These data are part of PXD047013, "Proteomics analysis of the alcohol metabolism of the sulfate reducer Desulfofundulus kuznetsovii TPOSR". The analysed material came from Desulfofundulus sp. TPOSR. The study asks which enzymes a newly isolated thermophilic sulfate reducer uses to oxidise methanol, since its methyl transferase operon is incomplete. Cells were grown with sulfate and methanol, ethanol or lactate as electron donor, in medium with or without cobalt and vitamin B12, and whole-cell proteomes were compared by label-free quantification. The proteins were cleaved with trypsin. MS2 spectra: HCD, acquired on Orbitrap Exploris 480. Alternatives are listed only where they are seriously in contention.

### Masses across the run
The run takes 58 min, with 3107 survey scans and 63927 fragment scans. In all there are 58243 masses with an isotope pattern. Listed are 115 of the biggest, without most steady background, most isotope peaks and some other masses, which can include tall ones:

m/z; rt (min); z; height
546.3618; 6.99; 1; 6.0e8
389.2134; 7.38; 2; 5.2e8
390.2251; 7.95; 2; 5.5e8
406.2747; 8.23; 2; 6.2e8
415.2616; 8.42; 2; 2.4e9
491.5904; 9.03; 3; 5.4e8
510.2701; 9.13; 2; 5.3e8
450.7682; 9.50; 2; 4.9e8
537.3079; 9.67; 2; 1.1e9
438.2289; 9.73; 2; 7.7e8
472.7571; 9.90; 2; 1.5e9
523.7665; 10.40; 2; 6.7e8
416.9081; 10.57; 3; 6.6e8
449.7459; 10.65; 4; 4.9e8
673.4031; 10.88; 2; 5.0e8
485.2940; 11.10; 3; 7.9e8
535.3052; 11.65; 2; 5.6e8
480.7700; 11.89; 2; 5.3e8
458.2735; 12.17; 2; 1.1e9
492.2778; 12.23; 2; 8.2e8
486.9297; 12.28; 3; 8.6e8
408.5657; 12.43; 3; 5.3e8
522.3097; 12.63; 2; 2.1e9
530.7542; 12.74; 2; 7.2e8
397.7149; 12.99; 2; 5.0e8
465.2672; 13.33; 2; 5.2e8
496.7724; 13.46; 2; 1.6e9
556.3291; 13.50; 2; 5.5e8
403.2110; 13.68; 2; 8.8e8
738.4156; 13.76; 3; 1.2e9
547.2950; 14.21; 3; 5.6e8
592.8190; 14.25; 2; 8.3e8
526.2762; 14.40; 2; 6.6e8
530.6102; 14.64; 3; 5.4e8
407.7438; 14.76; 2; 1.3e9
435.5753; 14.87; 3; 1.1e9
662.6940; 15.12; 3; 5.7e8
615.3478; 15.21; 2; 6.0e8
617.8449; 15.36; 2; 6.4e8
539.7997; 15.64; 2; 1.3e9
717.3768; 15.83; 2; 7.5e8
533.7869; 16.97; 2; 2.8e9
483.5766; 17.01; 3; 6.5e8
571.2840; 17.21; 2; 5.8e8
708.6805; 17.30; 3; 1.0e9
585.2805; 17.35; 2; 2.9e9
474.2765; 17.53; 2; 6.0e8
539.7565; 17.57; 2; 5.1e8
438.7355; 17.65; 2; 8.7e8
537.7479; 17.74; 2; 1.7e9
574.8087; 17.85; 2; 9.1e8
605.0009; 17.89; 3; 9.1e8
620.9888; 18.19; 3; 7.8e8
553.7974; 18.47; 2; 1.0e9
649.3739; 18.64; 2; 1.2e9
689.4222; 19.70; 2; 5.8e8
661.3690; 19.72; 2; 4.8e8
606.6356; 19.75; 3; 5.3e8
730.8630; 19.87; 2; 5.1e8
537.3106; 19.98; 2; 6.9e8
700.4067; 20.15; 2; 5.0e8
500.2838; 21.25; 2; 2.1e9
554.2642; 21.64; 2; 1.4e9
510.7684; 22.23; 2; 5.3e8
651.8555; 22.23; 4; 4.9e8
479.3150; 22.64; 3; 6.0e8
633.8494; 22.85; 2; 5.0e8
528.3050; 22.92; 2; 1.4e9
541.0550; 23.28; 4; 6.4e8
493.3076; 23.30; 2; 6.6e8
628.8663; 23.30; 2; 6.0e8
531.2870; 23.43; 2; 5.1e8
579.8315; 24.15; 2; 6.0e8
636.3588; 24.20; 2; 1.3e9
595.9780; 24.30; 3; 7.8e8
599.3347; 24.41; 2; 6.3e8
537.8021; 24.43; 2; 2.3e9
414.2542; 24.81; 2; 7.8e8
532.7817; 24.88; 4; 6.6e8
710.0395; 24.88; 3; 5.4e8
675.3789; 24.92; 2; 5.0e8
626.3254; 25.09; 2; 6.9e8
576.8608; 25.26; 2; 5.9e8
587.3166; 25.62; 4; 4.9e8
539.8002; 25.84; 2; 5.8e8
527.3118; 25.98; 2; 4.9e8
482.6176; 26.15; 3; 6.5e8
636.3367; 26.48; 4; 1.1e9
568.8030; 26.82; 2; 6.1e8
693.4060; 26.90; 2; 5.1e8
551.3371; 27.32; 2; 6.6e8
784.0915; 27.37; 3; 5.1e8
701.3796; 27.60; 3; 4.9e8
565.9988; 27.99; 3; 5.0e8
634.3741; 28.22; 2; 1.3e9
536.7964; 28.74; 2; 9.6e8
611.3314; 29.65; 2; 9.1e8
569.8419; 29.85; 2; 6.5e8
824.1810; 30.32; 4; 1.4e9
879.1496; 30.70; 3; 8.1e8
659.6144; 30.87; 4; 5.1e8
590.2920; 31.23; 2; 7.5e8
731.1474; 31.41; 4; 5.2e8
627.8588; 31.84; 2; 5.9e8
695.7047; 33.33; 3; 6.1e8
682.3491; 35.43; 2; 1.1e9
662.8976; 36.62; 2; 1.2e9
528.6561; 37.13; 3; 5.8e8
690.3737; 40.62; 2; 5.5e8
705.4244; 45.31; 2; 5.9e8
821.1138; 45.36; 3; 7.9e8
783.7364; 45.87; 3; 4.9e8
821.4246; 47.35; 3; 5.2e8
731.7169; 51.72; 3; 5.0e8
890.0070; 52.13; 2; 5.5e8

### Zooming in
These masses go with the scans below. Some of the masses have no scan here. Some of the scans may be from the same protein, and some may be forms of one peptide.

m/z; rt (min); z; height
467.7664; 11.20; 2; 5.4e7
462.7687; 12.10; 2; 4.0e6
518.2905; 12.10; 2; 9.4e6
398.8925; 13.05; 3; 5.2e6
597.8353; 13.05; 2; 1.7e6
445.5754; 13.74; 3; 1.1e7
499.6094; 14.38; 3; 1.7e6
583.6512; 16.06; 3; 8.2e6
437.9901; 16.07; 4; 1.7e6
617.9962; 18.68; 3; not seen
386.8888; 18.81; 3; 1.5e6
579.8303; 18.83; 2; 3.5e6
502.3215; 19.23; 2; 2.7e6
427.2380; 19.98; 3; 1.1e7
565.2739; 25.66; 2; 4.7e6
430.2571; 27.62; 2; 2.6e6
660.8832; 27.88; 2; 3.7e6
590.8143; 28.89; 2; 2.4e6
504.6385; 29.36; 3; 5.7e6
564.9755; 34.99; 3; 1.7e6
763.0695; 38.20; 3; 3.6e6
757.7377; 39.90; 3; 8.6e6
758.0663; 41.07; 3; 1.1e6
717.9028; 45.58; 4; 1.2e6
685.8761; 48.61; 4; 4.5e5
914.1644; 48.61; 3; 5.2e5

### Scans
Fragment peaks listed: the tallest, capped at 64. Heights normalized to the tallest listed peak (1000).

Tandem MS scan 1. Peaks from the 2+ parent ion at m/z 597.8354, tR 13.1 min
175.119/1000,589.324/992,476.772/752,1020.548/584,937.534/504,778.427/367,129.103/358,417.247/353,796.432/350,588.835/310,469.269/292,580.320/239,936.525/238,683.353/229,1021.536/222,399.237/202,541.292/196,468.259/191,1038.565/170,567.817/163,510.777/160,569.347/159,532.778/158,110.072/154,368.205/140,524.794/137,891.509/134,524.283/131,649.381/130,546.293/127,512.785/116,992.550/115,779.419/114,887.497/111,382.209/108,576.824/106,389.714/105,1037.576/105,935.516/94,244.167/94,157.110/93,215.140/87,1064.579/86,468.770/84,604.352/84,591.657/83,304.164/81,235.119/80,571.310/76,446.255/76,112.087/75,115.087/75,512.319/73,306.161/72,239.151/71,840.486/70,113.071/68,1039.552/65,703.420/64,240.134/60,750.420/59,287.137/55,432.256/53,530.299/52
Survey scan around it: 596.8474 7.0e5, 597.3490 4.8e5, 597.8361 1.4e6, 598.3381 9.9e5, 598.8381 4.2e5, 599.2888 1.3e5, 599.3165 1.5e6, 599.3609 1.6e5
Peptide: IERLHELER 99%
Source protein: Small ribosomal subunit protein uS2 (rpsB, A0A1M6B2R9, Desulfofundulus thermosubterraneus)
Ion assignments: 110.072 [imm. H]; 112.087 [imm. R-NH3]; 157.110 [y1-H2O]; 175.119 [y1]; 215.140 [a2]; 287.137 [y2-NH3]; 304.164 [y2]; 382.209 [b3-NH3]; 389.714 [b6^2+]; 399.237 [b3]; 417.247 [y3]; 446.255 [b7^2+]; 468.259 [y7-NH3^2+]; 476.772 [y7^2+]; 510.777 [b8^2+]; 512.319 [b4]; 532.778 [y8-NH3^2+]; 541.292 [y8^2+]; 546.293 [y4]; 588.835 [precursor-H2O^2+]; 589.324 [precursor-NH3^2+]; 649.381 [b5]; 683.353 [y5]; 778.427 [b6]; 779.419 [y6-NH3]; 796.432 [y6]; 891.509 [b7]; 935.516 [y7-NH3]; 992.550 [a8]; 1020.548 [b8]

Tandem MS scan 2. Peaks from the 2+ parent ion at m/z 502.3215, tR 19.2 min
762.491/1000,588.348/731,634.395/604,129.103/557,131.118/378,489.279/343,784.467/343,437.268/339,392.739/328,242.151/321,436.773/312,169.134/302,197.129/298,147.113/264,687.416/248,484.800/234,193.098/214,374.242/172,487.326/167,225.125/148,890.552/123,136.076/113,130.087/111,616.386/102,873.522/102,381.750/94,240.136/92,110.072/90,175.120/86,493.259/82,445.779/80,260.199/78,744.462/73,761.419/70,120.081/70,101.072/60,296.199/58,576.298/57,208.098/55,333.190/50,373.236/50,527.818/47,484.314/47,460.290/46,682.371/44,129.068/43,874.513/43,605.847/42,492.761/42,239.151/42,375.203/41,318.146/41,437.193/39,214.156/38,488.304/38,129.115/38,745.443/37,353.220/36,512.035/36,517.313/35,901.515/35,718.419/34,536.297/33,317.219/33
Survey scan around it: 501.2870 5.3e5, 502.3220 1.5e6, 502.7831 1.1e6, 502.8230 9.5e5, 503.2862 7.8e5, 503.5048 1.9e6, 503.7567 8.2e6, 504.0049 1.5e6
Peptide: LQKFLGGIK 99%
Source protein: Small ribosomal subunit protein uS2 (rpsB, A0A1M6B2R9, Desulfofundulus thermosubterraneus)
Ion assignments: 101.072 [imm. Q]; 120.081 [imm. F]; 129.103 [y1-H2O]; 130.087 [y1-NH3]; 147.113 [y1]; 214.156 [a2]; 225.125 [b2-NH3]; 242.151 [b2]; 260.199 [y2]; 317.219 [y3]; 353.220 [b3-NH3]; 373.236 [y7-NH3^2+]; 374.242 [y4]; 375.203 [internal FLGG]; 381.750 [y7^2+]; 437.268 [y8-NH3^2+]; 445.779 [y8^2+]; 487.326 [y5]; 517.313 [b4]; 634.395 [y6]; 687.416 [b6]; 762.491 [y7]; 873.522 [y8-NH3]; 890.552 [y8]

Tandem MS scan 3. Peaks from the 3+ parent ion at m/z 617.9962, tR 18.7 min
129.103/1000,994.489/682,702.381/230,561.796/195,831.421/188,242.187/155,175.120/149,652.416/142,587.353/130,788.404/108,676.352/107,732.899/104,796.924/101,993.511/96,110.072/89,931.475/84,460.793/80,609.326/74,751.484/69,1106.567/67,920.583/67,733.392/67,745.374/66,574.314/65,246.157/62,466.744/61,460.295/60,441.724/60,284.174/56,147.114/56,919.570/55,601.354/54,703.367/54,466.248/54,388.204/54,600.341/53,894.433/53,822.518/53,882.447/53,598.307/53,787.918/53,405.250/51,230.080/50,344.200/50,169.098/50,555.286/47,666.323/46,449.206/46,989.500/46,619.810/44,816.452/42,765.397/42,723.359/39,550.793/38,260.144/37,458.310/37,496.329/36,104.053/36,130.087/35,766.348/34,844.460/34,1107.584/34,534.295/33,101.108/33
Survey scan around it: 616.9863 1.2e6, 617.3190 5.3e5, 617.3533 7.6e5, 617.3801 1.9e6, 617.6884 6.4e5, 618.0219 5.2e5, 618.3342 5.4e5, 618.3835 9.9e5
Peptide: MKQLLEAGVHFGHQTR 99%
Source protein: Small ribosomal subunit protein uS2 (rpsB, A0A1M6B2R9, Desulfofundulus thermosubterraneus)
Ion assignments: 101.108 [imm. K]; 104.053 [imm. M]; 110.072 [imm. H]; 175.120 [y1]; 260.144 [b2]; 388.204 [b3]; 441.724 [y7^2+]; 555.286 [y10^2+]; 574.314 [y15^3+]; 598.307 [y5]; 619.810 [y11^2+]; 676.352 [y12^2+]; 732.899 [y13^2+]; 745.374 [y6]; 787.918 [y14-H2O^2+]; 788.404 [y14-NH3^2+]; 796.924 [y14^2+]; 882.447 [y7]

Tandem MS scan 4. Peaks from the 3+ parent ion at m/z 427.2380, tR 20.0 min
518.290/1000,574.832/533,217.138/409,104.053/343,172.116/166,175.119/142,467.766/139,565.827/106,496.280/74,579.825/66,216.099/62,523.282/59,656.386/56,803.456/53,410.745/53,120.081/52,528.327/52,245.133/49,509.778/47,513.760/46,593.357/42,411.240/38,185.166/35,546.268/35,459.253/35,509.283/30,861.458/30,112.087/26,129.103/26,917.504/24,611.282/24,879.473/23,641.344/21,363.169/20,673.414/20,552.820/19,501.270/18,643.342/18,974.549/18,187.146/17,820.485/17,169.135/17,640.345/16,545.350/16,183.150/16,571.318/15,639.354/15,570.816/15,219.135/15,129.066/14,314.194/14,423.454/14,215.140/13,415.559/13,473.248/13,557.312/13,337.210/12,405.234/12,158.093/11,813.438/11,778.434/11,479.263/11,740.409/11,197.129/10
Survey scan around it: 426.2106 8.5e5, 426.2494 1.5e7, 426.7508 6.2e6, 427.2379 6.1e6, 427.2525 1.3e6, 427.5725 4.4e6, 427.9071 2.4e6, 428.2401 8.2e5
Peptide: MLTNFQTIRR 99%
Source protein: Small ribosomal subunit protein uS2 (rpsB, A0A1M6B2R9, Desulfofundulus thermosubterraneus)
Ion assignments: 104.053 [imm. M]; 112.087 [imm. R-NH3]; 120.081 [imm. F]; 158.093 [y1-NH3]; 175.119 [y1]; 187.146 [internal LT-CO]; 197.129 [internal LT-H2O]; 215.140 [internal LT]; 216.099 [internal TN]; 217.138 [a2]; 245.133 [b2]; 314.194 [y2-NH3]; 337.210 [y5^2+]; 363.169 [internal TNF]; 410.745 [y6^2+]; 459.253 [y7-NH3^2+]; 467.766 [y7^2+]; 509.283 [y8-H2O^2+]; 509.778 [y8-NH3^2+]; 518.290 [y8^2+]; 528.327 [y4-NH3]; 545.350 [y4]; 565.827 [y9-H2O^2+]; 574.832 [y9^2+]; 656.386 [y5-NH3]; 673.414 [y5]; 803.456 [y6-NH3]; 820.485 [y6]; 917.504 [y7-NH3]

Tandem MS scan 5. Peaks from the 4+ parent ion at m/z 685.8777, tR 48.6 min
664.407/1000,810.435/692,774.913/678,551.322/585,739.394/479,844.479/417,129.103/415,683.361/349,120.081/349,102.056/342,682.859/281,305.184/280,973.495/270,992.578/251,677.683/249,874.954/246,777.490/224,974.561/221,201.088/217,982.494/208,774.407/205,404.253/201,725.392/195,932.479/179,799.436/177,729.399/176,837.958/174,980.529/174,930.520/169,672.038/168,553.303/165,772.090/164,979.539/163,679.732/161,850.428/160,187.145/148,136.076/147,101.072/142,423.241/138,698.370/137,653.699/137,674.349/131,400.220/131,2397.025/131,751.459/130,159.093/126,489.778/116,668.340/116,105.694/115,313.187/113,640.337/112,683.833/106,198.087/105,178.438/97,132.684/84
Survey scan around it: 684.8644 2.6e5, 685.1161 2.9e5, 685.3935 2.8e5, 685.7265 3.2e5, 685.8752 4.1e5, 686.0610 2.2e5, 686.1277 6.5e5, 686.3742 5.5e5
Peptide: KIEEAYNFVRNLAAEGGTILFVGTK 90%
Source protein: Small ribosomal subunit protein uS2 (rpsB, A0A1M6B2R9, Desulfofundulus thermosubterraneus)
Ion assignments: 102.056 [imm. E]; 120.081 [imm. F]; 129.103 [y1-H2O]; 136.076 [imm. Y]; 201.088 [internal EA]; 305.184 [y3]; 404.253 [y4]; 551.322 [y5]; 553.303 [b5-H2O]; 664.407 [y6]; 674.349 [b11-NH3^2+]; 682.859 [b11^2+]; 683.361 [b11^2+ iso1]; 739.394 [b12^2+]; 774.913 [b13^2+]; 777.490 [y7]; 810.435 [b14^2+]; 874.954 [b15^2+]; 973.495 [b18-H2O^2+]; 974.561 [y10-H2O]; 982.494 [b18^2+]; 992.578 [y10]

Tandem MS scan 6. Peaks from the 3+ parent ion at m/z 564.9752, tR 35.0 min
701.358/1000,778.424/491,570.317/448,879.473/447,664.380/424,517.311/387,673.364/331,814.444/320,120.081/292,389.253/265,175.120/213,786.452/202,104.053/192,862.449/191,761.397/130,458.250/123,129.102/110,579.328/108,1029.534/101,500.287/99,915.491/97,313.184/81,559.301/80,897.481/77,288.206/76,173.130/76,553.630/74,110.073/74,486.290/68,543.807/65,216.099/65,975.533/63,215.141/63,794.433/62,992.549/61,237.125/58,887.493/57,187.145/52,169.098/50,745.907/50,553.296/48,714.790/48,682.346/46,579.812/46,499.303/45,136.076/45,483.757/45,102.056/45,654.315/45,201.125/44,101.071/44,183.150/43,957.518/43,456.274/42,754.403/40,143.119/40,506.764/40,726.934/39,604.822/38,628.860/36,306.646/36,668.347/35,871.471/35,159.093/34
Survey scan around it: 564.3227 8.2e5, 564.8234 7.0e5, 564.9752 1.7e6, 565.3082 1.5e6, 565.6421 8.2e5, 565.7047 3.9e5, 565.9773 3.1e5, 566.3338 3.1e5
Peptide: RWLGGMLTNFQTIR 99%
Source protein: Small ribosomal subunit protein uS2 (rpsB, A0A1M6B2R9, Desulfofundulus thermosubterraneus)
Ion assignments: 101.071 [imm. Q]; 104.053 [imm. M]; 120.081 [imm. F]; 159.093 [imm. W]; 175.120 [y1]; 187.145 [internal LT-CO]; 215.141 [internal LT]; 216.099 [internal TN]; 288.206 [y2]; 389.253 [y3]; 456.274 [b3]; 458.250 [b8^2+]; 499.303 [y4-H2O]; 500.287 [y4-NH3]; 517.311 [y4]; 553.296 [b5-NH3]; 559.301 [precursor-NH3^3+]; 570.317 [b5]; 664.380 [y5]; 673.364 [a6]; 701.358 [b6]; 761.397 [y6-NH3]; 778.424 [y6]; 786.452 [a7]; 814.444 [b7]; 862.449 [y7-NH3]; 879.473 [y7]; 887.493 [a8]; 897.481 [b8-H2O]; 915.491 [b8]; 975.533 [y8-NH3]; 992.549 [y8]; 1029.534 [b9]

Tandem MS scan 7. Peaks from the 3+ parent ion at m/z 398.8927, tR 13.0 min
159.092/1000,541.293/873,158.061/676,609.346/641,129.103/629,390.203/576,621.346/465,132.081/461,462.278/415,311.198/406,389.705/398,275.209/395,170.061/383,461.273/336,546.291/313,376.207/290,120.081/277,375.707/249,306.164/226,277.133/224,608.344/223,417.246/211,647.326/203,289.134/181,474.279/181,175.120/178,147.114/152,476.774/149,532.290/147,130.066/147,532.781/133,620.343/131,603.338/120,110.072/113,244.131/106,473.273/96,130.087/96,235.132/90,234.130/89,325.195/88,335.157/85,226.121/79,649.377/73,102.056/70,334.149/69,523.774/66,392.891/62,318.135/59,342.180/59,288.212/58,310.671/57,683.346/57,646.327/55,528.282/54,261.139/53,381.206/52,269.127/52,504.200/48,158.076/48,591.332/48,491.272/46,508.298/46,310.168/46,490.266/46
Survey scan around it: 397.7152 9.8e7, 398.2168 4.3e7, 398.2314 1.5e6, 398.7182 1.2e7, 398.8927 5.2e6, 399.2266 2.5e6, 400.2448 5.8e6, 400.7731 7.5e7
The same neutral mass as scan 1, in a different charge state and at about the same time. The peaks in common include that scan's b5, y1, y3, y4, y5, y7^2+ and y8^2+.
Peptide: IERLHELER 99%
Source protein: Small ribosomal subunit protein uS2 (rpsB, A0A1M6B2R9, Desulfofundulus thermosubterraneus)
Ion assignments: 102.056 [imm. E]; 110.072 [imm. H]; 175.120 [y1]; 325.195 [b5^2+]; 342.180 [y5^2+]; 381.206 [b6-NH3^2+]; 390.203 [y6-NH3^2+]; 392.891 [precursor-H2O^3+]; 417.246 [y3]; 476.774 [y7^2+]; 528.282 [y4-H2O]; 532.290 [y8-H2O^2+]; 532.781 [y8-NH3^2+]; 541.293 [y8^2+]; 546.291 [y4]; 649.377 [b5]; 683.346 [y5]

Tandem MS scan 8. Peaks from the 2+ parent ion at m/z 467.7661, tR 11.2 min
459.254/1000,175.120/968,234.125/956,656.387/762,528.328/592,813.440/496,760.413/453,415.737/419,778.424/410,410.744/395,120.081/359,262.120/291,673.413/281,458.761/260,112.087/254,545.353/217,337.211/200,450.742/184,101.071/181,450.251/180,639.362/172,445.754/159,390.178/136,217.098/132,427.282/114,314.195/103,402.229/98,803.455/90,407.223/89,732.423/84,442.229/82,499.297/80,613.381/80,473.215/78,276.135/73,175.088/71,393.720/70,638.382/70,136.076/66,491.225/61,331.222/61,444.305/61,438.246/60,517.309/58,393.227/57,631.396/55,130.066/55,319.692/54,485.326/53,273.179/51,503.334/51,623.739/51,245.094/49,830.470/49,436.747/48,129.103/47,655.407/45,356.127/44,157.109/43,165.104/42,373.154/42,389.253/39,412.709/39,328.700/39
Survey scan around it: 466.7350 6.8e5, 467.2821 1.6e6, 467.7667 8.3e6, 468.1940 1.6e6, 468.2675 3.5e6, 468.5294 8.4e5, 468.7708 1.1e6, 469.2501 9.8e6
Relative to scan 4, this peptide measures about 345.17 Da lighter. The peaks in common include that scan's y1, y4, y5, y5^2+ and y6^2+.
Peptide: NFQTIRR 99%
Source protein: Small ribosomal subunit protein uS2 (rpsB, A0A1M6B2R9, Desulfofundulus thermosubterraneus)
Ion assignments: 101.071 [imm. Q]; 112.087 [imm. R-NH3]; 120.081 [imm. F]; 157.109 [y1-H2O]; 175.120 [y1]; 234.125 [a2]; 245.094 [b2-NH3]; 262.120 [b2]; 273.179 [y4^2+]; 276.135 [internal FQ]; 314.195 [y2-NH3]; 328.700 [y5-NH3^2+]; 331.222 [y2]; 337.211 [y5^2+]; 373.154 [b3-NH3]; 390.178 [b3]; 402.229 [y6-NH3^2+]; 410.744 [y6^2+]; 427.282 [y3-NH3]; 444.305 [y3]; 458.761 [precursor-H2O^2+]; 459.254 [precursor-NH3^2+]; 473.215 [b4-H2O]; 491.225 [b4]; 499.297 [internal QTIR]; 528.328 [y4-NH3]; 545.353 [y4]; 655.407 [y5-H2O]; 656.387 [y5-NH3]; 673.413 [y5]; 760.413 [b6]; 803.455 [y6-NH3]

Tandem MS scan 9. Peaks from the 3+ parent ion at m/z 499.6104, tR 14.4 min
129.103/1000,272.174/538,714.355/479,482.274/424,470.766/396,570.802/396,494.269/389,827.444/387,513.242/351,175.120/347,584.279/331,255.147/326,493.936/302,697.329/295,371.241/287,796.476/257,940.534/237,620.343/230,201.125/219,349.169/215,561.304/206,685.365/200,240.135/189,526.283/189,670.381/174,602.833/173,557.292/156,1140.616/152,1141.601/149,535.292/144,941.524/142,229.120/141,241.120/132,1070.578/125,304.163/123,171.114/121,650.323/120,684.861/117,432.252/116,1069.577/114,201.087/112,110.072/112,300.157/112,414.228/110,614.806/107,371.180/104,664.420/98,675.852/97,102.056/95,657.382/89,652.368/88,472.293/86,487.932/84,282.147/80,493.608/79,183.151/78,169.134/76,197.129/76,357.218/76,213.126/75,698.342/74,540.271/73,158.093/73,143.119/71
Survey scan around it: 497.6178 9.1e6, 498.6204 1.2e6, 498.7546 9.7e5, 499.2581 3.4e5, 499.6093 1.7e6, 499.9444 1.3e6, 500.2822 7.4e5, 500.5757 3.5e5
Peptide: KEVAELLH[Oxidation]EKER 90%
Source protein: a variant or close relative of Small ribosomal subunit protein uS2 (rpsB, A0A1M6B2R9, Desulfofundulus thermosubterraneus)
Ion assignments: 102.056 [imm. E]; 110.072 [imm. H]; 143.119 [internal VA-CO]; 158.093 [y1-NH3]; 171.114 [internal VA]; 175.120 [y1]; 201.087 [internal AE]; 201.125 [internal EV-CO]; 229.120 [internal EV]; 240.135 [b2-H2O]; 241.120 [b2-NH3]; 282.147 [internal EVA-H2O]; 300.157 [internal EVA]; 304.163 [y2]; 349.169 [y5-NH3^2+]; 357.218 [b3]; 414.228 [y6^2+]; 432.252 [y3]; 470.766 [y7^2+]; 493.608 [precursor-H2O^3+]; 493.936 [precursor-NH3^3+]; 494.269 [precursor-NH3^3+ iso1]; 526.283 [y8-H2O^2+]; 535.292 [y8^2+]; 540.271 [b5-NH3]; 557.292 [b5]; 561.304 [y4]; 570.802 [y9^2+]; 620.343 [y10^2+]; 652.368 [b6-H2O]; 670.381 [b6]; 675.852 [y11-H2O^2+]; 684.861 [y11^2+]; 697.329 [y5-NH3]; 714.355 [y5]; 827.444 [y6]; 940.534 [y7]; 1069.577 [y8]; 1070.578 [y8 iso1]; 1140.616 [y9]

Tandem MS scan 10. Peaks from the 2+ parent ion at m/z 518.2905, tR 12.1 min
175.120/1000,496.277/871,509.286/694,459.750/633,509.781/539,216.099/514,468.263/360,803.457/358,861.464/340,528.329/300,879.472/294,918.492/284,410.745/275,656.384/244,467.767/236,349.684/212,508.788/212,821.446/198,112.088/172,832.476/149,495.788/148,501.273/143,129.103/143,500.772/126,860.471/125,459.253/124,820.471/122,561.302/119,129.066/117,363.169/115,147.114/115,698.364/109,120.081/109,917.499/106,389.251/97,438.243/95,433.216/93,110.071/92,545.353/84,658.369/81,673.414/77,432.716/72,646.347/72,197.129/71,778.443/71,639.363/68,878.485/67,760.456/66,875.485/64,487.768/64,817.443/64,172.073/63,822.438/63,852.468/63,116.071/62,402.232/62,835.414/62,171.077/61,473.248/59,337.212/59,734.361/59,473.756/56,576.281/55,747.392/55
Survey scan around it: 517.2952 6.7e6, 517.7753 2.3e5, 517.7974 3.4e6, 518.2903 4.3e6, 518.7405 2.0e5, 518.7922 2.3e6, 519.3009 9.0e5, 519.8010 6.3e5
Compared with scan 8, this peptide measures about 101.05 Da heavier. Recurring here: that scan's y1, y4, y5, y5^2+ and y6^2+. Shifted by that mass: scan 8's b2 to 363.169 (b3 here), b6 to 861.464 (b7 here).
Peptide: TNFQTIRR 98%
Source protein: Small ribosomal subunit protein uS2 (rpsB, A0A1M6B2R9, Desulfofundulus thermosubterraneus)
Ion assignments: 112.088 [imm. R-NH3]; 120.081 [imm. F]; 175.120 [y1]; 216.099 [b2]; 337.212 [y5^2+]; 363.169 [b3]; 402.232 [y6-NH3^2+]; 410.745 [y6^2+]; 459.253 [y7-NH3^2+]; 467.767 [y7^2+]; 509.286 [precursor-H2O^2+]; 509.781 [precursor-NH3^2+]; 528.329 [y4-NH3]; 545.353 [y4]; 656.384 [y5-NH3]; 673.414 [y5]; 803.457 [y6-NH3]; 861.464 [b7]; 917.499 [y7-NH3]

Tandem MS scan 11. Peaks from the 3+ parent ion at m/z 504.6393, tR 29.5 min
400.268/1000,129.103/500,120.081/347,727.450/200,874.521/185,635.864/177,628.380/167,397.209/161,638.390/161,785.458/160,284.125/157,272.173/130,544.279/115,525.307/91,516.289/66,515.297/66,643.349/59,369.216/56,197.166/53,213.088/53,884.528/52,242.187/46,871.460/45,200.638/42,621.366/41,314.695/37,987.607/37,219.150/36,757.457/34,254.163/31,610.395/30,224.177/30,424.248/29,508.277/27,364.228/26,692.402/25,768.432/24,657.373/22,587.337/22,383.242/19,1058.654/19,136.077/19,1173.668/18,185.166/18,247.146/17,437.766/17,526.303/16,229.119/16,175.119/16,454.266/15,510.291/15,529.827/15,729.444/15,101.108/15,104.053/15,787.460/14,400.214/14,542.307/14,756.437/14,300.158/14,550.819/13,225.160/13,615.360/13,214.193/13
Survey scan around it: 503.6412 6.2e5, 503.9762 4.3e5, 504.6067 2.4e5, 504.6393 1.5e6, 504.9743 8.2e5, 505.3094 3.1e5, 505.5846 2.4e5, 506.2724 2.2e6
Peptide: KLPDALFVIDPRK 99%
Source protein: Small ribosomal subunit protein uS2 (rpsB, A0A1M6B2R9, Desulfofundulus thermosubterraneus)
Ion assignments: 101.108 [a1]; 120.081 [imm. F]; 129.103 [y1-H2O]; 200.638 [y3^2+]; 213.088 [internal PD]; 214.193 [a2]; 219.150 [internal FV-CO]; 224.177 [b2-H2O]; 225.160 [b2-NH3]; 229.119 [internal ID]; 242.187 [b2]; 247.146 [internal FV]; 254.163 [internal PR]; 284.125 [internal PDA]; 300.158 [internal DAL]; 314.695 [y5^2+]; 364.228 [y6^2+]; 383.242 [y3-NH3]; 397.209 [internal LPDA]; 400.268 [y3]; 424.248 [y11^3+]; 437.766 [y7^2+]; 454.266 [b4]; 508.277 [b5-NH3]; 515.297 [y4]; 525.307 [b5]; 529.827 [y9^2+]; 544.279 [internal PDALF]; 587.337 [y10^2+]; 610.395 [a6]; 621.366 [b6-NH3]; 628.380 [y5]; 635.864 [y11^2+]; 638.390 [b6]; 643.349 [internal PDALFV]; 692.402 [y12^2+]; 727.450 [y6]; 768.432 [b7-NH3]; 785.458 [b7]; 874.521 [y7]; 884.528 [b8]; 987.607 [y8]; 1173.668 [y10]

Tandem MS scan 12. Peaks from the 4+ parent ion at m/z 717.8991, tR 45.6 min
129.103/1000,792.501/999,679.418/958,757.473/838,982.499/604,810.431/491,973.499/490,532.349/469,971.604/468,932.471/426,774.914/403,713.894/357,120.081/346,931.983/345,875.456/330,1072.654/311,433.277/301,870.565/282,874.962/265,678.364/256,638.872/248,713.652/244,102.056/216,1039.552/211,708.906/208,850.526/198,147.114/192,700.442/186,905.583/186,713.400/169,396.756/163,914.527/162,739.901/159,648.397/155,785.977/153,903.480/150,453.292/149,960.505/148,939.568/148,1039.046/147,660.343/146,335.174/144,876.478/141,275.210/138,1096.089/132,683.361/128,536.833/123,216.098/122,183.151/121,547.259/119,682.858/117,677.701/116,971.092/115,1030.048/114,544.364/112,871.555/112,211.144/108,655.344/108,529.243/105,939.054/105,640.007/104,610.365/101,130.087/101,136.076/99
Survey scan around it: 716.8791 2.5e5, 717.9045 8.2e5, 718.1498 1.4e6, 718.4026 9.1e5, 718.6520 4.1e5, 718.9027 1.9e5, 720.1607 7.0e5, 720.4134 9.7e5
Compared with scan 5, this peptide measures about 128.09 Da heavier. Recurring here: scan 5's b11^2+, b13^2+, b14^2+, b15^2+ and b18^2+. Moved by the same mass: scan 5's y3 to 433.277 (y4 here), y4 to 532.349 (y5 here), y5 to 679.418 (y6 here), y6 to 792.501 (y7 here), y7 to 905.583 (y8 here).
Peptide: KIEEAYNFVRNLAAEGGTILFVGTKK 99%
Source protein: Small ribosomal subunit protein uS2 (rpsB, A0A1M6B2R9, Desulfofundulus thermosubterraneus)
Ion assignments: 102.056 [imm. E]; 120.081 [imm. F]; 129.103 [y1-H2O]; 130.087 [y1-NH3]; 136.076 [imm. Y]; 147.114 [y1]; 216.098 [internal GGT]; 275.210 [y2]; 396.756 [y7^2+]; 433.277 [y4]; 453.292 [y8^2+]; 532.349 [y5]; 655.344 [b18^3+]; 679.418 [y6]; 682.858 [b11^2+]; 683.361 [b11^2+ iso1]; 713.400 [precursor-H2O^4+]; 713.652 [precursor-NH3^4+]; 774.914 [b13^2+]; 792.501 [y7]; 810.431 [b14^2+]; 874.962 [b15^2+]; 875.456 [b15^2+ iso1]; 876.478 [y24^3+]; 903.480 [b16^2+]; 905.583 [y8]; 931.983 [b17^2+]; 973.499 [b18-H2O^2+]; 982.499 [b18^2+]; 1030.048 [b19-H2O^2+]; 1039.046 [b19^2+]; 1039.552 [b19^2+ iso1]

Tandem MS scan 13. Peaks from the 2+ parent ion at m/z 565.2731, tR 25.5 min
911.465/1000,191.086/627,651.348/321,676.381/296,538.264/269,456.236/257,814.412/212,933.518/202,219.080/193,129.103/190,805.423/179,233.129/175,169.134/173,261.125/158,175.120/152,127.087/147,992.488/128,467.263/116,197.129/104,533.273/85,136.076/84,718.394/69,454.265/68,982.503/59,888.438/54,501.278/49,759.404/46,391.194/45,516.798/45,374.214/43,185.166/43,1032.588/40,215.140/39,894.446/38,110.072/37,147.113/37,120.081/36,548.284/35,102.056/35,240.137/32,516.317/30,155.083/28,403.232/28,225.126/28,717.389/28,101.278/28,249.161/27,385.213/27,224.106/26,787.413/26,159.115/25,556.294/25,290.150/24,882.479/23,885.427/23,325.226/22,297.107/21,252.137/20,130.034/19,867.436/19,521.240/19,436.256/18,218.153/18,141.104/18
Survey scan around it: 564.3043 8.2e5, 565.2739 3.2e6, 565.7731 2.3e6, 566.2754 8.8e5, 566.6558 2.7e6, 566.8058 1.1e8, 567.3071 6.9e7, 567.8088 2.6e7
Peptide: M[Oxidation]APYIFTDR 99%
Source protein: Small ribosomal subunit protein uS2 (rpsB, A0A1M6B2R9, Desulfofundulus thermosubterraneus)
Ion assignments: 120.081 [imm. F]; 136.076 [imm. Y]; 155.083 [b2-CH4SO]; 175.120 [y1]; 191.086 [a2]; 219.080 [b2]; 252.137 [b3-CH4SO]; 261.125 [y4-NH3^2+]; 290.150 [y2]; 391.194 [y3]; 456.236 [y7^2+]; 521.240 [y4-NH3]; 533.273 [precursor-CH4SO^2+]; 538.264 [y4]; 651.348 [y5]; 814.412 [y6]; 894.446 [y7-NH3]; 911.465 [y7]; 982.503 [y8]

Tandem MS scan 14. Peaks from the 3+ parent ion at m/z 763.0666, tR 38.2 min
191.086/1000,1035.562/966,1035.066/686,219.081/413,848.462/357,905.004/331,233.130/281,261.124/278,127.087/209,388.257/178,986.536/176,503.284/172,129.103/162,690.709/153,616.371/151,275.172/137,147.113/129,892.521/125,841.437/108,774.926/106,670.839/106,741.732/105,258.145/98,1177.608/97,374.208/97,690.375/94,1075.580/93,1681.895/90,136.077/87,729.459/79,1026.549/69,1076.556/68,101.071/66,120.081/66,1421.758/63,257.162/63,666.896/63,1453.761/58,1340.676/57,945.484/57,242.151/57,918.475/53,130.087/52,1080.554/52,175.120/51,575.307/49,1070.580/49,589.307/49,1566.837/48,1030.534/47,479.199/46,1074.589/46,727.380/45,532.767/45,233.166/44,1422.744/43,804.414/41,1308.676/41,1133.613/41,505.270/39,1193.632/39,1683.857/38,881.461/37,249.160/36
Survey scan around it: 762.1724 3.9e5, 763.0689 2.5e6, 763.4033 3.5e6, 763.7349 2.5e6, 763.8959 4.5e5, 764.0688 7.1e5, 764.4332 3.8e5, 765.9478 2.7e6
Peptide: M[Oxidation]APYIFTDRNGIYIIDLQK 99%
Source protein: Small ribosomal subunit protein uS2 (rpsB, A0A1M6B2R9, Desulfofundulus thermosubterraneus)
Ion assignments: 101.071 [imm. Q]; 120.081 [imm. F]; 129.103 [y1-H2O]; 130.087 [y1-NH3]; 136.077 [imm. Y]; 147.113 [y1]; 191.086 [a2]; 219.081 [b2]; 233.130 [internal PY-CO]; 242.151 [internal LQ]; 257.162 [y2-H2O]; 258.145 [y2-NH3]; 261.124 [internal PY]; 275.172 [y2]; 374.208 [internal PYI]; 388.257 [y3]; 479.199 [b4]; 503.284 [y4]; 505.270 [internal YIID]; 616.371 [y5]; 666.896 [y11^2+]; 690.375 [y17^3+]; 690.709 [y17^3+ iso1]; 729.459 [y6]; 741.732 [precursor-CH4SO^3+]; 774.926 [y13^2+]; 848.462 [y14^2+]; 892.521 [y7]; 905.004 [y15^2+]; 986.536 [y16^2+]; 1026.549 [y17-NH3^2+]; 1035.066 [y17^2+]; 1035.562 [y17^2+ iso1]; 1070.580 [y18^2+]

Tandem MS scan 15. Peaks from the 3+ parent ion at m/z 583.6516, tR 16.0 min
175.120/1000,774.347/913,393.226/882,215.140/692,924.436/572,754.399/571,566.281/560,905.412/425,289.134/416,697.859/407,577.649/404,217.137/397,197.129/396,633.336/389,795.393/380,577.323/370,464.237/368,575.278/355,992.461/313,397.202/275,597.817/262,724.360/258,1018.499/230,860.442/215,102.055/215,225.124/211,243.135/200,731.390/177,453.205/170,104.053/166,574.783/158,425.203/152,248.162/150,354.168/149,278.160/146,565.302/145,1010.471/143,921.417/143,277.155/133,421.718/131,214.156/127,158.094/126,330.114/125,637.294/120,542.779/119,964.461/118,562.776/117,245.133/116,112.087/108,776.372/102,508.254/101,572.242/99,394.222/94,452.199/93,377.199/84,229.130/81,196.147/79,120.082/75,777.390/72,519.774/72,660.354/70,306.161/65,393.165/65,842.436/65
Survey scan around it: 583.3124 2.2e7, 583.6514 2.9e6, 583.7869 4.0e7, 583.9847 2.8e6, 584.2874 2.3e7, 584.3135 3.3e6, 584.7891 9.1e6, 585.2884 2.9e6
Peptide: QLLEAGVHFGHQTRR 90%
Source protein: Small ribosomal subunit protein uS2 (rpsB, A0A1M6B2R9, Desulfofundulus thermosubterraneus)
Ion assignments: 102.055 [imm. E]; 112.087 [imm. R-NH3]; 120.082 [imm. F]; 158.094 [y1-NH3]; 175.120 [y1]; 214.156 [a2]; 225.124 [b2-NH3]; 519.774 [y8^2+]; 577.649 [precursor-H2O^3+]; 597.817 [y10^2+]; 633.336 [y11^2+]; 697.859 [y12^2+]

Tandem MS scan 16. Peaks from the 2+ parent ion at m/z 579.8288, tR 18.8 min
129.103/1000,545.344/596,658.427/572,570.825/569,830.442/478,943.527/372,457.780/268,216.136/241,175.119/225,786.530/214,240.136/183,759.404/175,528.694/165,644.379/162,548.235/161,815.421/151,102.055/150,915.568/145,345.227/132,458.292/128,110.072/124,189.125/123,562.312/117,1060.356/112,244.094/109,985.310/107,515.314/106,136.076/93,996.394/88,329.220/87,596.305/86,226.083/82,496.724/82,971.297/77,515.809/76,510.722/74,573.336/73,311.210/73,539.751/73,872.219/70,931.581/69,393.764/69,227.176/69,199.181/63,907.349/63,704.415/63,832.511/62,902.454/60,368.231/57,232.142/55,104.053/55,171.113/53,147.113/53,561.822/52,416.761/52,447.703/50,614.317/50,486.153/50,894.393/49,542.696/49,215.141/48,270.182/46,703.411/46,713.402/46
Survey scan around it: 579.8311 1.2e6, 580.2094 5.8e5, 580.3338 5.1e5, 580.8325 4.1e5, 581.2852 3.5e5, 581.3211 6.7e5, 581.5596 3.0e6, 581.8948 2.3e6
Peptide: SKIADAVLEGR 98%
Source protein: Small ribosomal subunit protein uS2 (rpsB, A0A1M6B2R9, Desulfofundulus thermosubterraneus)
Ion assignments: 102.055 [imm. E]; 175.119 [y1]; 216.136 [b2]; 232.142 [y2]; 311.210 [b3-H2O]; 329.220 [b3]; 570.825 [precursor-H2O^2+]; 573.336 [y5]; 644.379 [y6]; 759.404 [y7]; 830.442 [y8]; 943.527 [y9]

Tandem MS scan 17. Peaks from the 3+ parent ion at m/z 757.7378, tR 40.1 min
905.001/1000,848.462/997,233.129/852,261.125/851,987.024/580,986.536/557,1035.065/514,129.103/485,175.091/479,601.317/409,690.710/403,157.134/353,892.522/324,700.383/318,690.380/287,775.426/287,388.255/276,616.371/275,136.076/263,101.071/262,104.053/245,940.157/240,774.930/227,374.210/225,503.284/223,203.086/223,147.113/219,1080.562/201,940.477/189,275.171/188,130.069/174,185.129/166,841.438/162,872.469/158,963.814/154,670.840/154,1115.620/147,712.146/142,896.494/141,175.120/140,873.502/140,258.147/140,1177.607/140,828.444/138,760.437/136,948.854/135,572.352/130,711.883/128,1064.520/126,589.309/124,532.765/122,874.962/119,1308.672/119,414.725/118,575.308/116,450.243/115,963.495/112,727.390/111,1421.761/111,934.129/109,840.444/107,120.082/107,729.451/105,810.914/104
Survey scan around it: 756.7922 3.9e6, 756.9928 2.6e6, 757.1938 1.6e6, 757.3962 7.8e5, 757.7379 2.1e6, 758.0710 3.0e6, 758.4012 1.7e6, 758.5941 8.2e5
Compared with scan 14, the neutral mass is about 15.99 Da lighter. The peaks in common include scan 14's y6, y7, y13^2+, y14^2+, y15^2+, y16^2+, y17^2+ and y17^3+.
Peptide: MAPYIFTDRNGIYIIDLQK 99%
Source protein: Small ribosomal subunit protein uS2 (rpsB, A0A1M6B2R9, Desulfofundulus thermosubterraneus)
Ion assignments: 101.071 [imm. Q]; 104.053 [imm. M]; 120.082 [imm. F]; 129.103 [y1-H2O]; 136.076 [imm. Y]; 147.113 [y1]; 175.091 [a2]; 203.086 [b2]; 258.147 [y2-NH3]; 275.171 [y2]; 374.210 [internal PYI]; 388.255 [y3]; 503.284 [y4]; 616.371 [y5]; 690.380 [y17^3+]; 690.710 [y17^3+ iso1]; 729.451 [y6]; 774.930 [y13^2+]; 775.426 [y13^2+ iso1]; 848.462 [y14^2+]; 892.522 [y7]; 896.494 [y15-NH3^2+]; 905.001 [y15^2+]; 986.536 [y16^2+]; 1035.065 [y17^2+]

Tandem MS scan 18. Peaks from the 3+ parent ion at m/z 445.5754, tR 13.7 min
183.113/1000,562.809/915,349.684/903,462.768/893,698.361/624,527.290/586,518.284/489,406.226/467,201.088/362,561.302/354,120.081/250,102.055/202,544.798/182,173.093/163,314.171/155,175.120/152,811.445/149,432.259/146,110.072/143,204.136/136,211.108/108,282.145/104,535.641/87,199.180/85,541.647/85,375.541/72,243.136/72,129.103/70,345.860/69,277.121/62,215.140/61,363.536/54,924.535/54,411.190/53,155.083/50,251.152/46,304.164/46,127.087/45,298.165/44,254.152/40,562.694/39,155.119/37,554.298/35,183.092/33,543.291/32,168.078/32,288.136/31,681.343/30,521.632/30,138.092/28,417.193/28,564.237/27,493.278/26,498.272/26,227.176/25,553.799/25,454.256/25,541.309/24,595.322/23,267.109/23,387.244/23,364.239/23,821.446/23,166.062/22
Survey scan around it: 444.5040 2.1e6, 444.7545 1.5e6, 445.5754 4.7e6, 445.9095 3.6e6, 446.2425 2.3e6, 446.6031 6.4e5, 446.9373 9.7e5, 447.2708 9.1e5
Against scan 9, this peptide measures about 162.11 Da lighter. Shared peaks include scan 9's y1, y2, y3 and y4.
Peptide: [Glu->pyro-Glu]-EVAELLHEKER 75%
Source protein: a variant or close relative of Small ribosomal subunit protein uS2 (rpsB, A0A1M6B2R9, Desulfofundulus thermosubterraneus), if the peptide is right
Ion assignments: 102.055 [imm. E]; 110.072 [imm. H]; 173.093 [internal AE-CO]; 175.120 [y1]; 183.113 [a2]; 199.180 [internal LL-CO]; 201.088 [internal AE]; 211.108 [b2]; 215.140 [internal EL-CO]; 227.176 [internal LL]; 243.136 [internal EL]; 251.152 [internal LH]; 254.152 [a3]; 267.109 [internal HE]; 282.145 [b3]; 304.164 [y2]; 314.171 [internal AEL]; 349.684 [y5^2+]; 375.541 [y9^3+]; 406.226 [y6^2+]; 411.190 [b4]; 432.259 [y3]; 454.256 [y7-NH3^2+]; 462.768 [y7^2+]; 493.278 [internal ELLH]; 518.284 [y8-H2O^2+]; 527.290 [y8^2+]; 543.291 [y4-H2O]; 553.799 [y9-H2O^2+]; 554.298 [y9-NH3^2+]; 561.302 [y4]; 562.809 [y9^2+]; 698.361 [y5]; 811.445 [y6]; 924.535 [y7]

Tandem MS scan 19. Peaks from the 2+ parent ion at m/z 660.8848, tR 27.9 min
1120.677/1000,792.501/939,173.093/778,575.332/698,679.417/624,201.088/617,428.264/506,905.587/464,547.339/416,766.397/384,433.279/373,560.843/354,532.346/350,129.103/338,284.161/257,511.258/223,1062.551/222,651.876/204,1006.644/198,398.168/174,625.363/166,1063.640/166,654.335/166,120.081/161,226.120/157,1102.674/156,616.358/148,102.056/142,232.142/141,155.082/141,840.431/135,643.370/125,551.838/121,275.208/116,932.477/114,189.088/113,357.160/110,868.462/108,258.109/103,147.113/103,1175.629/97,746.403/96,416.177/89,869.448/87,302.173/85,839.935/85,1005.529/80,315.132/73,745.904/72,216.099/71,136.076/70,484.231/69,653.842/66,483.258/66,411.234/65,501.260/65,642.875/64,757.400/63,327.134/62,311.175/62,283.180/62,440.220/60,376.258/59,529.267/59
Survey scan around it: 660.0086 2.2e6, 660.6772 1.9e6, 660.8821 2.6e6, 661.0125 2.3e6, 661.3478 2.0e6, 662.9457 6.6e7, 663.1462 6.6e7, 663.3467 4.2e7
Compared with scan 12, this peptide measures about 1547.81 Da lighter. Shared peaks include that scan's y1, y2, y4, y5, y6, y7 and y8.
Peptide: AEGGTILFVGTKK 99%
Source protein: Small ribosomal subunit protein uS2 (rpsB, A0A1M6B2R9, Desulfofundulus thermosubterraneus)
Ion assignments: 102.056 [imm. E]; 120.081 [imm. F]; 129.103 [y1-H2O]; 147.113 [y1]; 173.093 [a2]; 201.088 [b2]; 216.099 [internal GGT]; 258.109 [b3]; 275.208 [y2]; 315.132 [b4]; 376.258 [y3]; 398.168 [b5-H2O]; 416.177 [b5]; 433.279 [y4]; 511.258 [b6-H2O]; 529.267 [b6]; 532.346 [y5]; 551.838 [y11-H2O^2+]; 560.843 [y11^2+]; 616.358 [y12-H2O^2+]; 625.363 [y12^2+]; 651.876 [precursor-H2O^2+]; 679.417 [y6]; 792.501 [y7]; 905.587 [y8]; 1006.644 [y9]; 1102.674 [y11-H2O]; 1120.677 [y11]

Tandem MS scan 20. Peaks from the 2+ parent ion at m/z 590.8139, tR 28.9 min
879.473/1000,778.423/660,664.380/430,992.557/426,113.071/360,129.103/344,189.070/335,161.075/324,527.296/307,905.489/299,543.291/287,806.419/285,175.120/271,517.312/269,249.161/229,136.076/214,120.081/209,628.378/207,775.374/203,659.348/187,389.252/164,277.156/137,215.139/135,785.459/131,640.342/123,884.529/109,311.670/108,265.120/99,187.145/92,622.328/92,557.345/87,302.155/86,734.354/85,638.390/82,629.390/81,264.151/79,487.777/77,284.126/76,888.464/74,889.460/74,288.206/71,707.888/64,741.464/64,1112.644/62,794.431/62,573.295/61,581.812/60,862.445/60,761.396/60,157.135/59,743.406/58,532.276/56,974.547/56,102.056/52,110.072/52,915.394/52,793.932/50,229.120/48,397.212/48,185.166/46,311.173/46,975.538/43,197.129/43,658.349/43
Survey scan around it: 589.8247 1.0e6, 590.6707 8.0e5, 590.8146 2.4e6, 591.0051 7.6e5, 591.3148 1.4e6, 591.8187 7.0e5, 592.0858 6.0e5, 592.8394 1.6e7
Relative to scan 6, the neutral mass is about 512.29 Da lighter. Shared peaks include that scan's y1, y2, y3, y4, y5, y6, y7 and y8. Moved by the same mass: that scan's b6 to 189.070 (b2 here), b7 to 302.155 (b3 here).
Peptide: GMLTNFQTIR 99%
Source protein: Small ribosomal subunit protein uS2 (rpsB, A0A1M6B2R9, Desulfofundulus thermosubterraneus)
Ion assignments: 120.081 [imm. F]; 161.075 [a2]; 175.120 [y1]; 187.145 [internal LT-CO]; 189.070 [b2]; 197.129 [internal LT-H2O]; 215.139 [internal LT]; 288.206 [y2]; 302.155 [b3]; 389.252 [y3]; 487.777 [y8-H2O^2+]; 517.312 [y4]; 581.812 [precursor-H2O^2+]; 664.380 [y5]; 761.396 [y6-NH3]; 778.423 [y6]; 862.445 [y7-NH3]; 879.473 [y7]; 974.547 [y8-H2O]; 975.538 [y8-NH3]; 992.557 [y8]

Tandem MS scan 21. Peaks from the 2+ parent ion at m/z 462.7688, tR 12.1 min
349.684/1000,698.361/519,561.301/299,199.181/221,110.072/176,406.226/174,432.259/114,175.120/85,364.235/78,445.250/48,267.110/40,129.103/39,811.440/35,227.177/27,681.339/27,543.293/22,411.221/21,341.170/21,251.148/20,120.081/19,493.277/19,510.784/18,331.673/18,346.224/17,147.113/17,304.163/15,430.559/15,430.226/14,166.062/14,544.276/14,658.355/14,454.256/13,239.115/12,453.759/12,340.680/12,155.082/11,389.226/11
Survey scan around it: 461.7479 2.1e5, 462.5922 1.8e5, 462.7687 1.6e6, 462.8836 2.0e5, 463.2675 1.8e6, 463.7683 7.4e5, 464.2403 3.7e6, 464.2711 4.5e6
Compared with scan 9, this peptide measures about 572.29 Da lighter. The peaks in common include that scan's y1, y2, y3 and y4.
Peptide: LLHEKER 99%
Source protein: a variant or close relative of Small ribosomal subunit protein uS2 (rpsB, A0A1M6B2R9, Desulfofundulus thermosubterraneus)
Ion assignments: 110.072 [imm. H]; 175.120 [y1]; 199.181 [a2]; 227.177 [b2]; 239.115 [internal HE-CO]; 267.110 [internal HE]; 304.163 [y2]; 340.680 [y5-H2O^2+]; 341.170 [y5-NH3^2+]; 346.224 [b3-H2O]; 349.684 [y5^2+]; 364.235 [b3]; 406.226 [y6^2+]; 432.259 [y3]; 453.759 [precursor-H2O^2+]; 454.256 [precursor-NH3^2+]; 493.277 [b4]; 543.293 [y4-H2O]; 544.276 [y4-NH3]; 561.301 [y4]; 681.339 [y5-NH3]; 698.361 [y5]; 811.440 [y6]

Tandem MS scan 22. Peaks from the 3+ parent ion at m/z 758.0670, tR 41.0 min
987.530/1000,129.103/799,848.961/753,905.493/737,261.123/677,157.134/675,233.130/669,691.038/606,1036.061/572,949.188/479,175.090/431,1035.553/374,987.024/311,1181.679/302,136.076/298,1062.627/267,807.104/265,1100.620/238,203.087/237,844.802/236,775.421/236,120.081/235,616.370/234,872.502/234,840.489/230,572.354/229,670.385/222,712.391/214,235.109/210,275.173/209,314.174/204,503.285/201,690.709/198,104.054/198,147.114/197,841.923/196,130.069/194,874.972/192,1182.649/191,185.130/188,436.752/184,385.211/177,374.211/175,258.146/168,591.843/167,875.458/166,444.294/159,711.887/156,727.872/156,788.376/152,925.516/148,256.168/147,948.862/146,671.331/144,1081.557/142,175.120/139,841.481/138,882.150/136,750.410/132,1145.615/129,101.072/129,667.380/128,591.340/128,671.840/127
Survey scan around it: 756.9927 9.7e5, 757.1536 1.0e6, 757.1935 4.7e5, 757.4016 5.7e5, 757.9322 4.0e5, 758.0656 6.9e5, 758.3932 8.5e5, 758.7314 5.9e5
Compared with scan 17, this peptide measures about 0.99 Da heavier. Recurring here: scan 17's b2, y1, y2, y4 and y5. Moved by the same mass, divided by the ion's charge: scan 17's y13^2+ to 775.421, y14^2+ to 848.961, y15^2+ to 905.493, y16^2+ to 987.024, y17^2+ to 1035.553.
Peptide: MAPYIFTDRN[Deamidated]GIYIIDLQK 98%
Source protein: Small ribosomal subunit protein uS2 (rpsB, A0A1M6B2R9, Desulfofundulus thermosubterraneus)
Ion assignments: 101.072 [imm. Q]; 104.054 [imm. M]; 120.081 [imm. F]; 129.103 [y1-H2O]; 136.076 [imm. Y]; 147.114 [y1]; 175.090 [a2]; 203.087 [b2]; 258.146 [y2-NH3]; 275.173 [y2]; 374.211 [internal PYI]; 503.285 [y4]; 616.370 [y5]; 667.380 [y11^2+]; 690.709 [y17^3+]; 775.421 [y13^2+]; 848.961 [y14^2+]; 905.493 [y15^2+]; 987.024 [y16^2+]; 1035.553 [y17^2+]; 1036.061 [y17^2+ iso1]; 1062.627 [y9]

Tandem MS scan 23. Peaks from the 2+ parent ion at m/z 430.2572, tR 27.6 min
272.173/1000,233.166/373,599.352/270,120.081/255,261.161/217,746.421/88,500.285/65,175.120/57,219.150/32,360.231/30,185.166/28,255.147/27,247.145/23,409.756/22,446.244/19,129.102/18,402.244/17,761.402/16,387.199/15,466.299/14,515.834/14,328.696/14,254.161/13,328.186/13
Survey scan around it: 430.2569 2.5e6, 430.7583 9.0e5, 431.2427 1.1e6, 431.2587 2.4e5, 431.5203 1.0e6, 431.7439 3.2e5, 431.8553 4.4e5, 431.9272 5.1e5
Peptide: LFVIDPR 99%
Source protein: Small ribosomal subunit protein uS2 (rpsB, A0A1M6B2R9, Desulfofundulus thermosubterraneus)
Ion assignments: 120.081 [imm. F]; 175.120 [y1]; 219.150 [internal FV-CO]; 233.166 [a2]; 247.145 [internal FV]; 254.161 [y2-H2O]; 255.147 [y2-NH3]; 261.161 [b2]; 272.173 [y2]; 328.186 [internal VID]; 360.231 [b3]; 387.199 [y3]; 500.285 [y4]; 599.352 [y5]; 746.421 [y6]

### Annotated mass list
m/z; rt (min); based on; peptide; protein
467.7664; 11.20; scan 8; NFQTIRR; rpsB
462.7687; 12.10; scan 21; LLHEKER; a variant or close relative of rpsB
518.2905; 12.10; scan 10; TNFQTIRR; rpsB
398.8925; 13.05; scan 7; IERLHELER; rpsB
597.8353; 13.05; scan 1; IERLHELER; rpsB
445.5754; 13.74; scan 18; [Glu->pyro-Glu]-EVAELLHEKER (uncertain); a variant or close relative of rpsB, if the peptide is right
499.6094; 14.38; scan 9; KEVAELLH[Oxidation]EKER; a variant or close relative of rpsB
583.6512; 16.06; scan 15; QLLEAGVHFGHQTRR; rpsB
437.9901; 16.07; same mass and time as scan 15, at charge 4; QLLEAGVHFGHQTRR; rpsB
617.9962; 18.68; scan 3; MKQLLEAGVHFGHQTR; rpsB
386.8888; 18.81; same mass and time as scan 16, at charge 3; SKIADAVLEGR; rpsB
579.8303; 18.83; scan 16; SKIADAVLEGR; rpsB
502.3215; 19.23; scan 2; LQKFLGGIK; rpsB
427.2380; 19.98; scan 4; MLTNFQTIRR; rpsB
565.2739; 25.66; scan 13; M[Oxidation]APYIFTDR; rpsB
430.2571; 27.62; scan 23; LFVIDPR; rpsB
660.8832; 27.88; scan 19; AEGGTILFVGTKK; rpsB
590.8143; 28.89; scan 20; GMLTNFQTIR; rpsB
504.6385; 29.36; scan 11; KLPDALFVIDPRK; rpsB
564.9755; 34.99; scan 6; RWLGGMLTNFQTIR; rpsB
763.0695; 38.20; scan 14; M[Oxidation]APYIFTDRNGIYIIDLQK; rpsB
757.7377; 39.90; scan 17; MAPYIFTDRNGIYIIDLQK; rpsB
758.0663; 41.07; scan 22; MAPYIFTDRN[Deamidated]GIYIIDLQK; rpsB
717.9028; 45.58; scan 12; KIEEAYNFVRNLAAEGGTILFVGTKK; rpsB
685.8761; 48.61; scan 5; KIEEAYNFVRNLAAEGGTILFVGTK; rpsB
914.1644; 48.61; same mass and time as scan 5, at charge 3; KIEEAYNFVRNLAAEGGTILFVGTK; rpsB

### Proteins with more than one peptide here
- Scans 1, 2, 3, 4, 5, 6, 7, 8, 9, 10, 11, 12, 13, 14, 15, 16, 17, 19, 20, 21, 22 and 23: 19 peptides of Small ribosomal subunit protein uS2 (rpsB, A0A1M6B2R9, Desulfofundulus thermosubterraneus) or of its close relatives. Scan 18 may belong here too.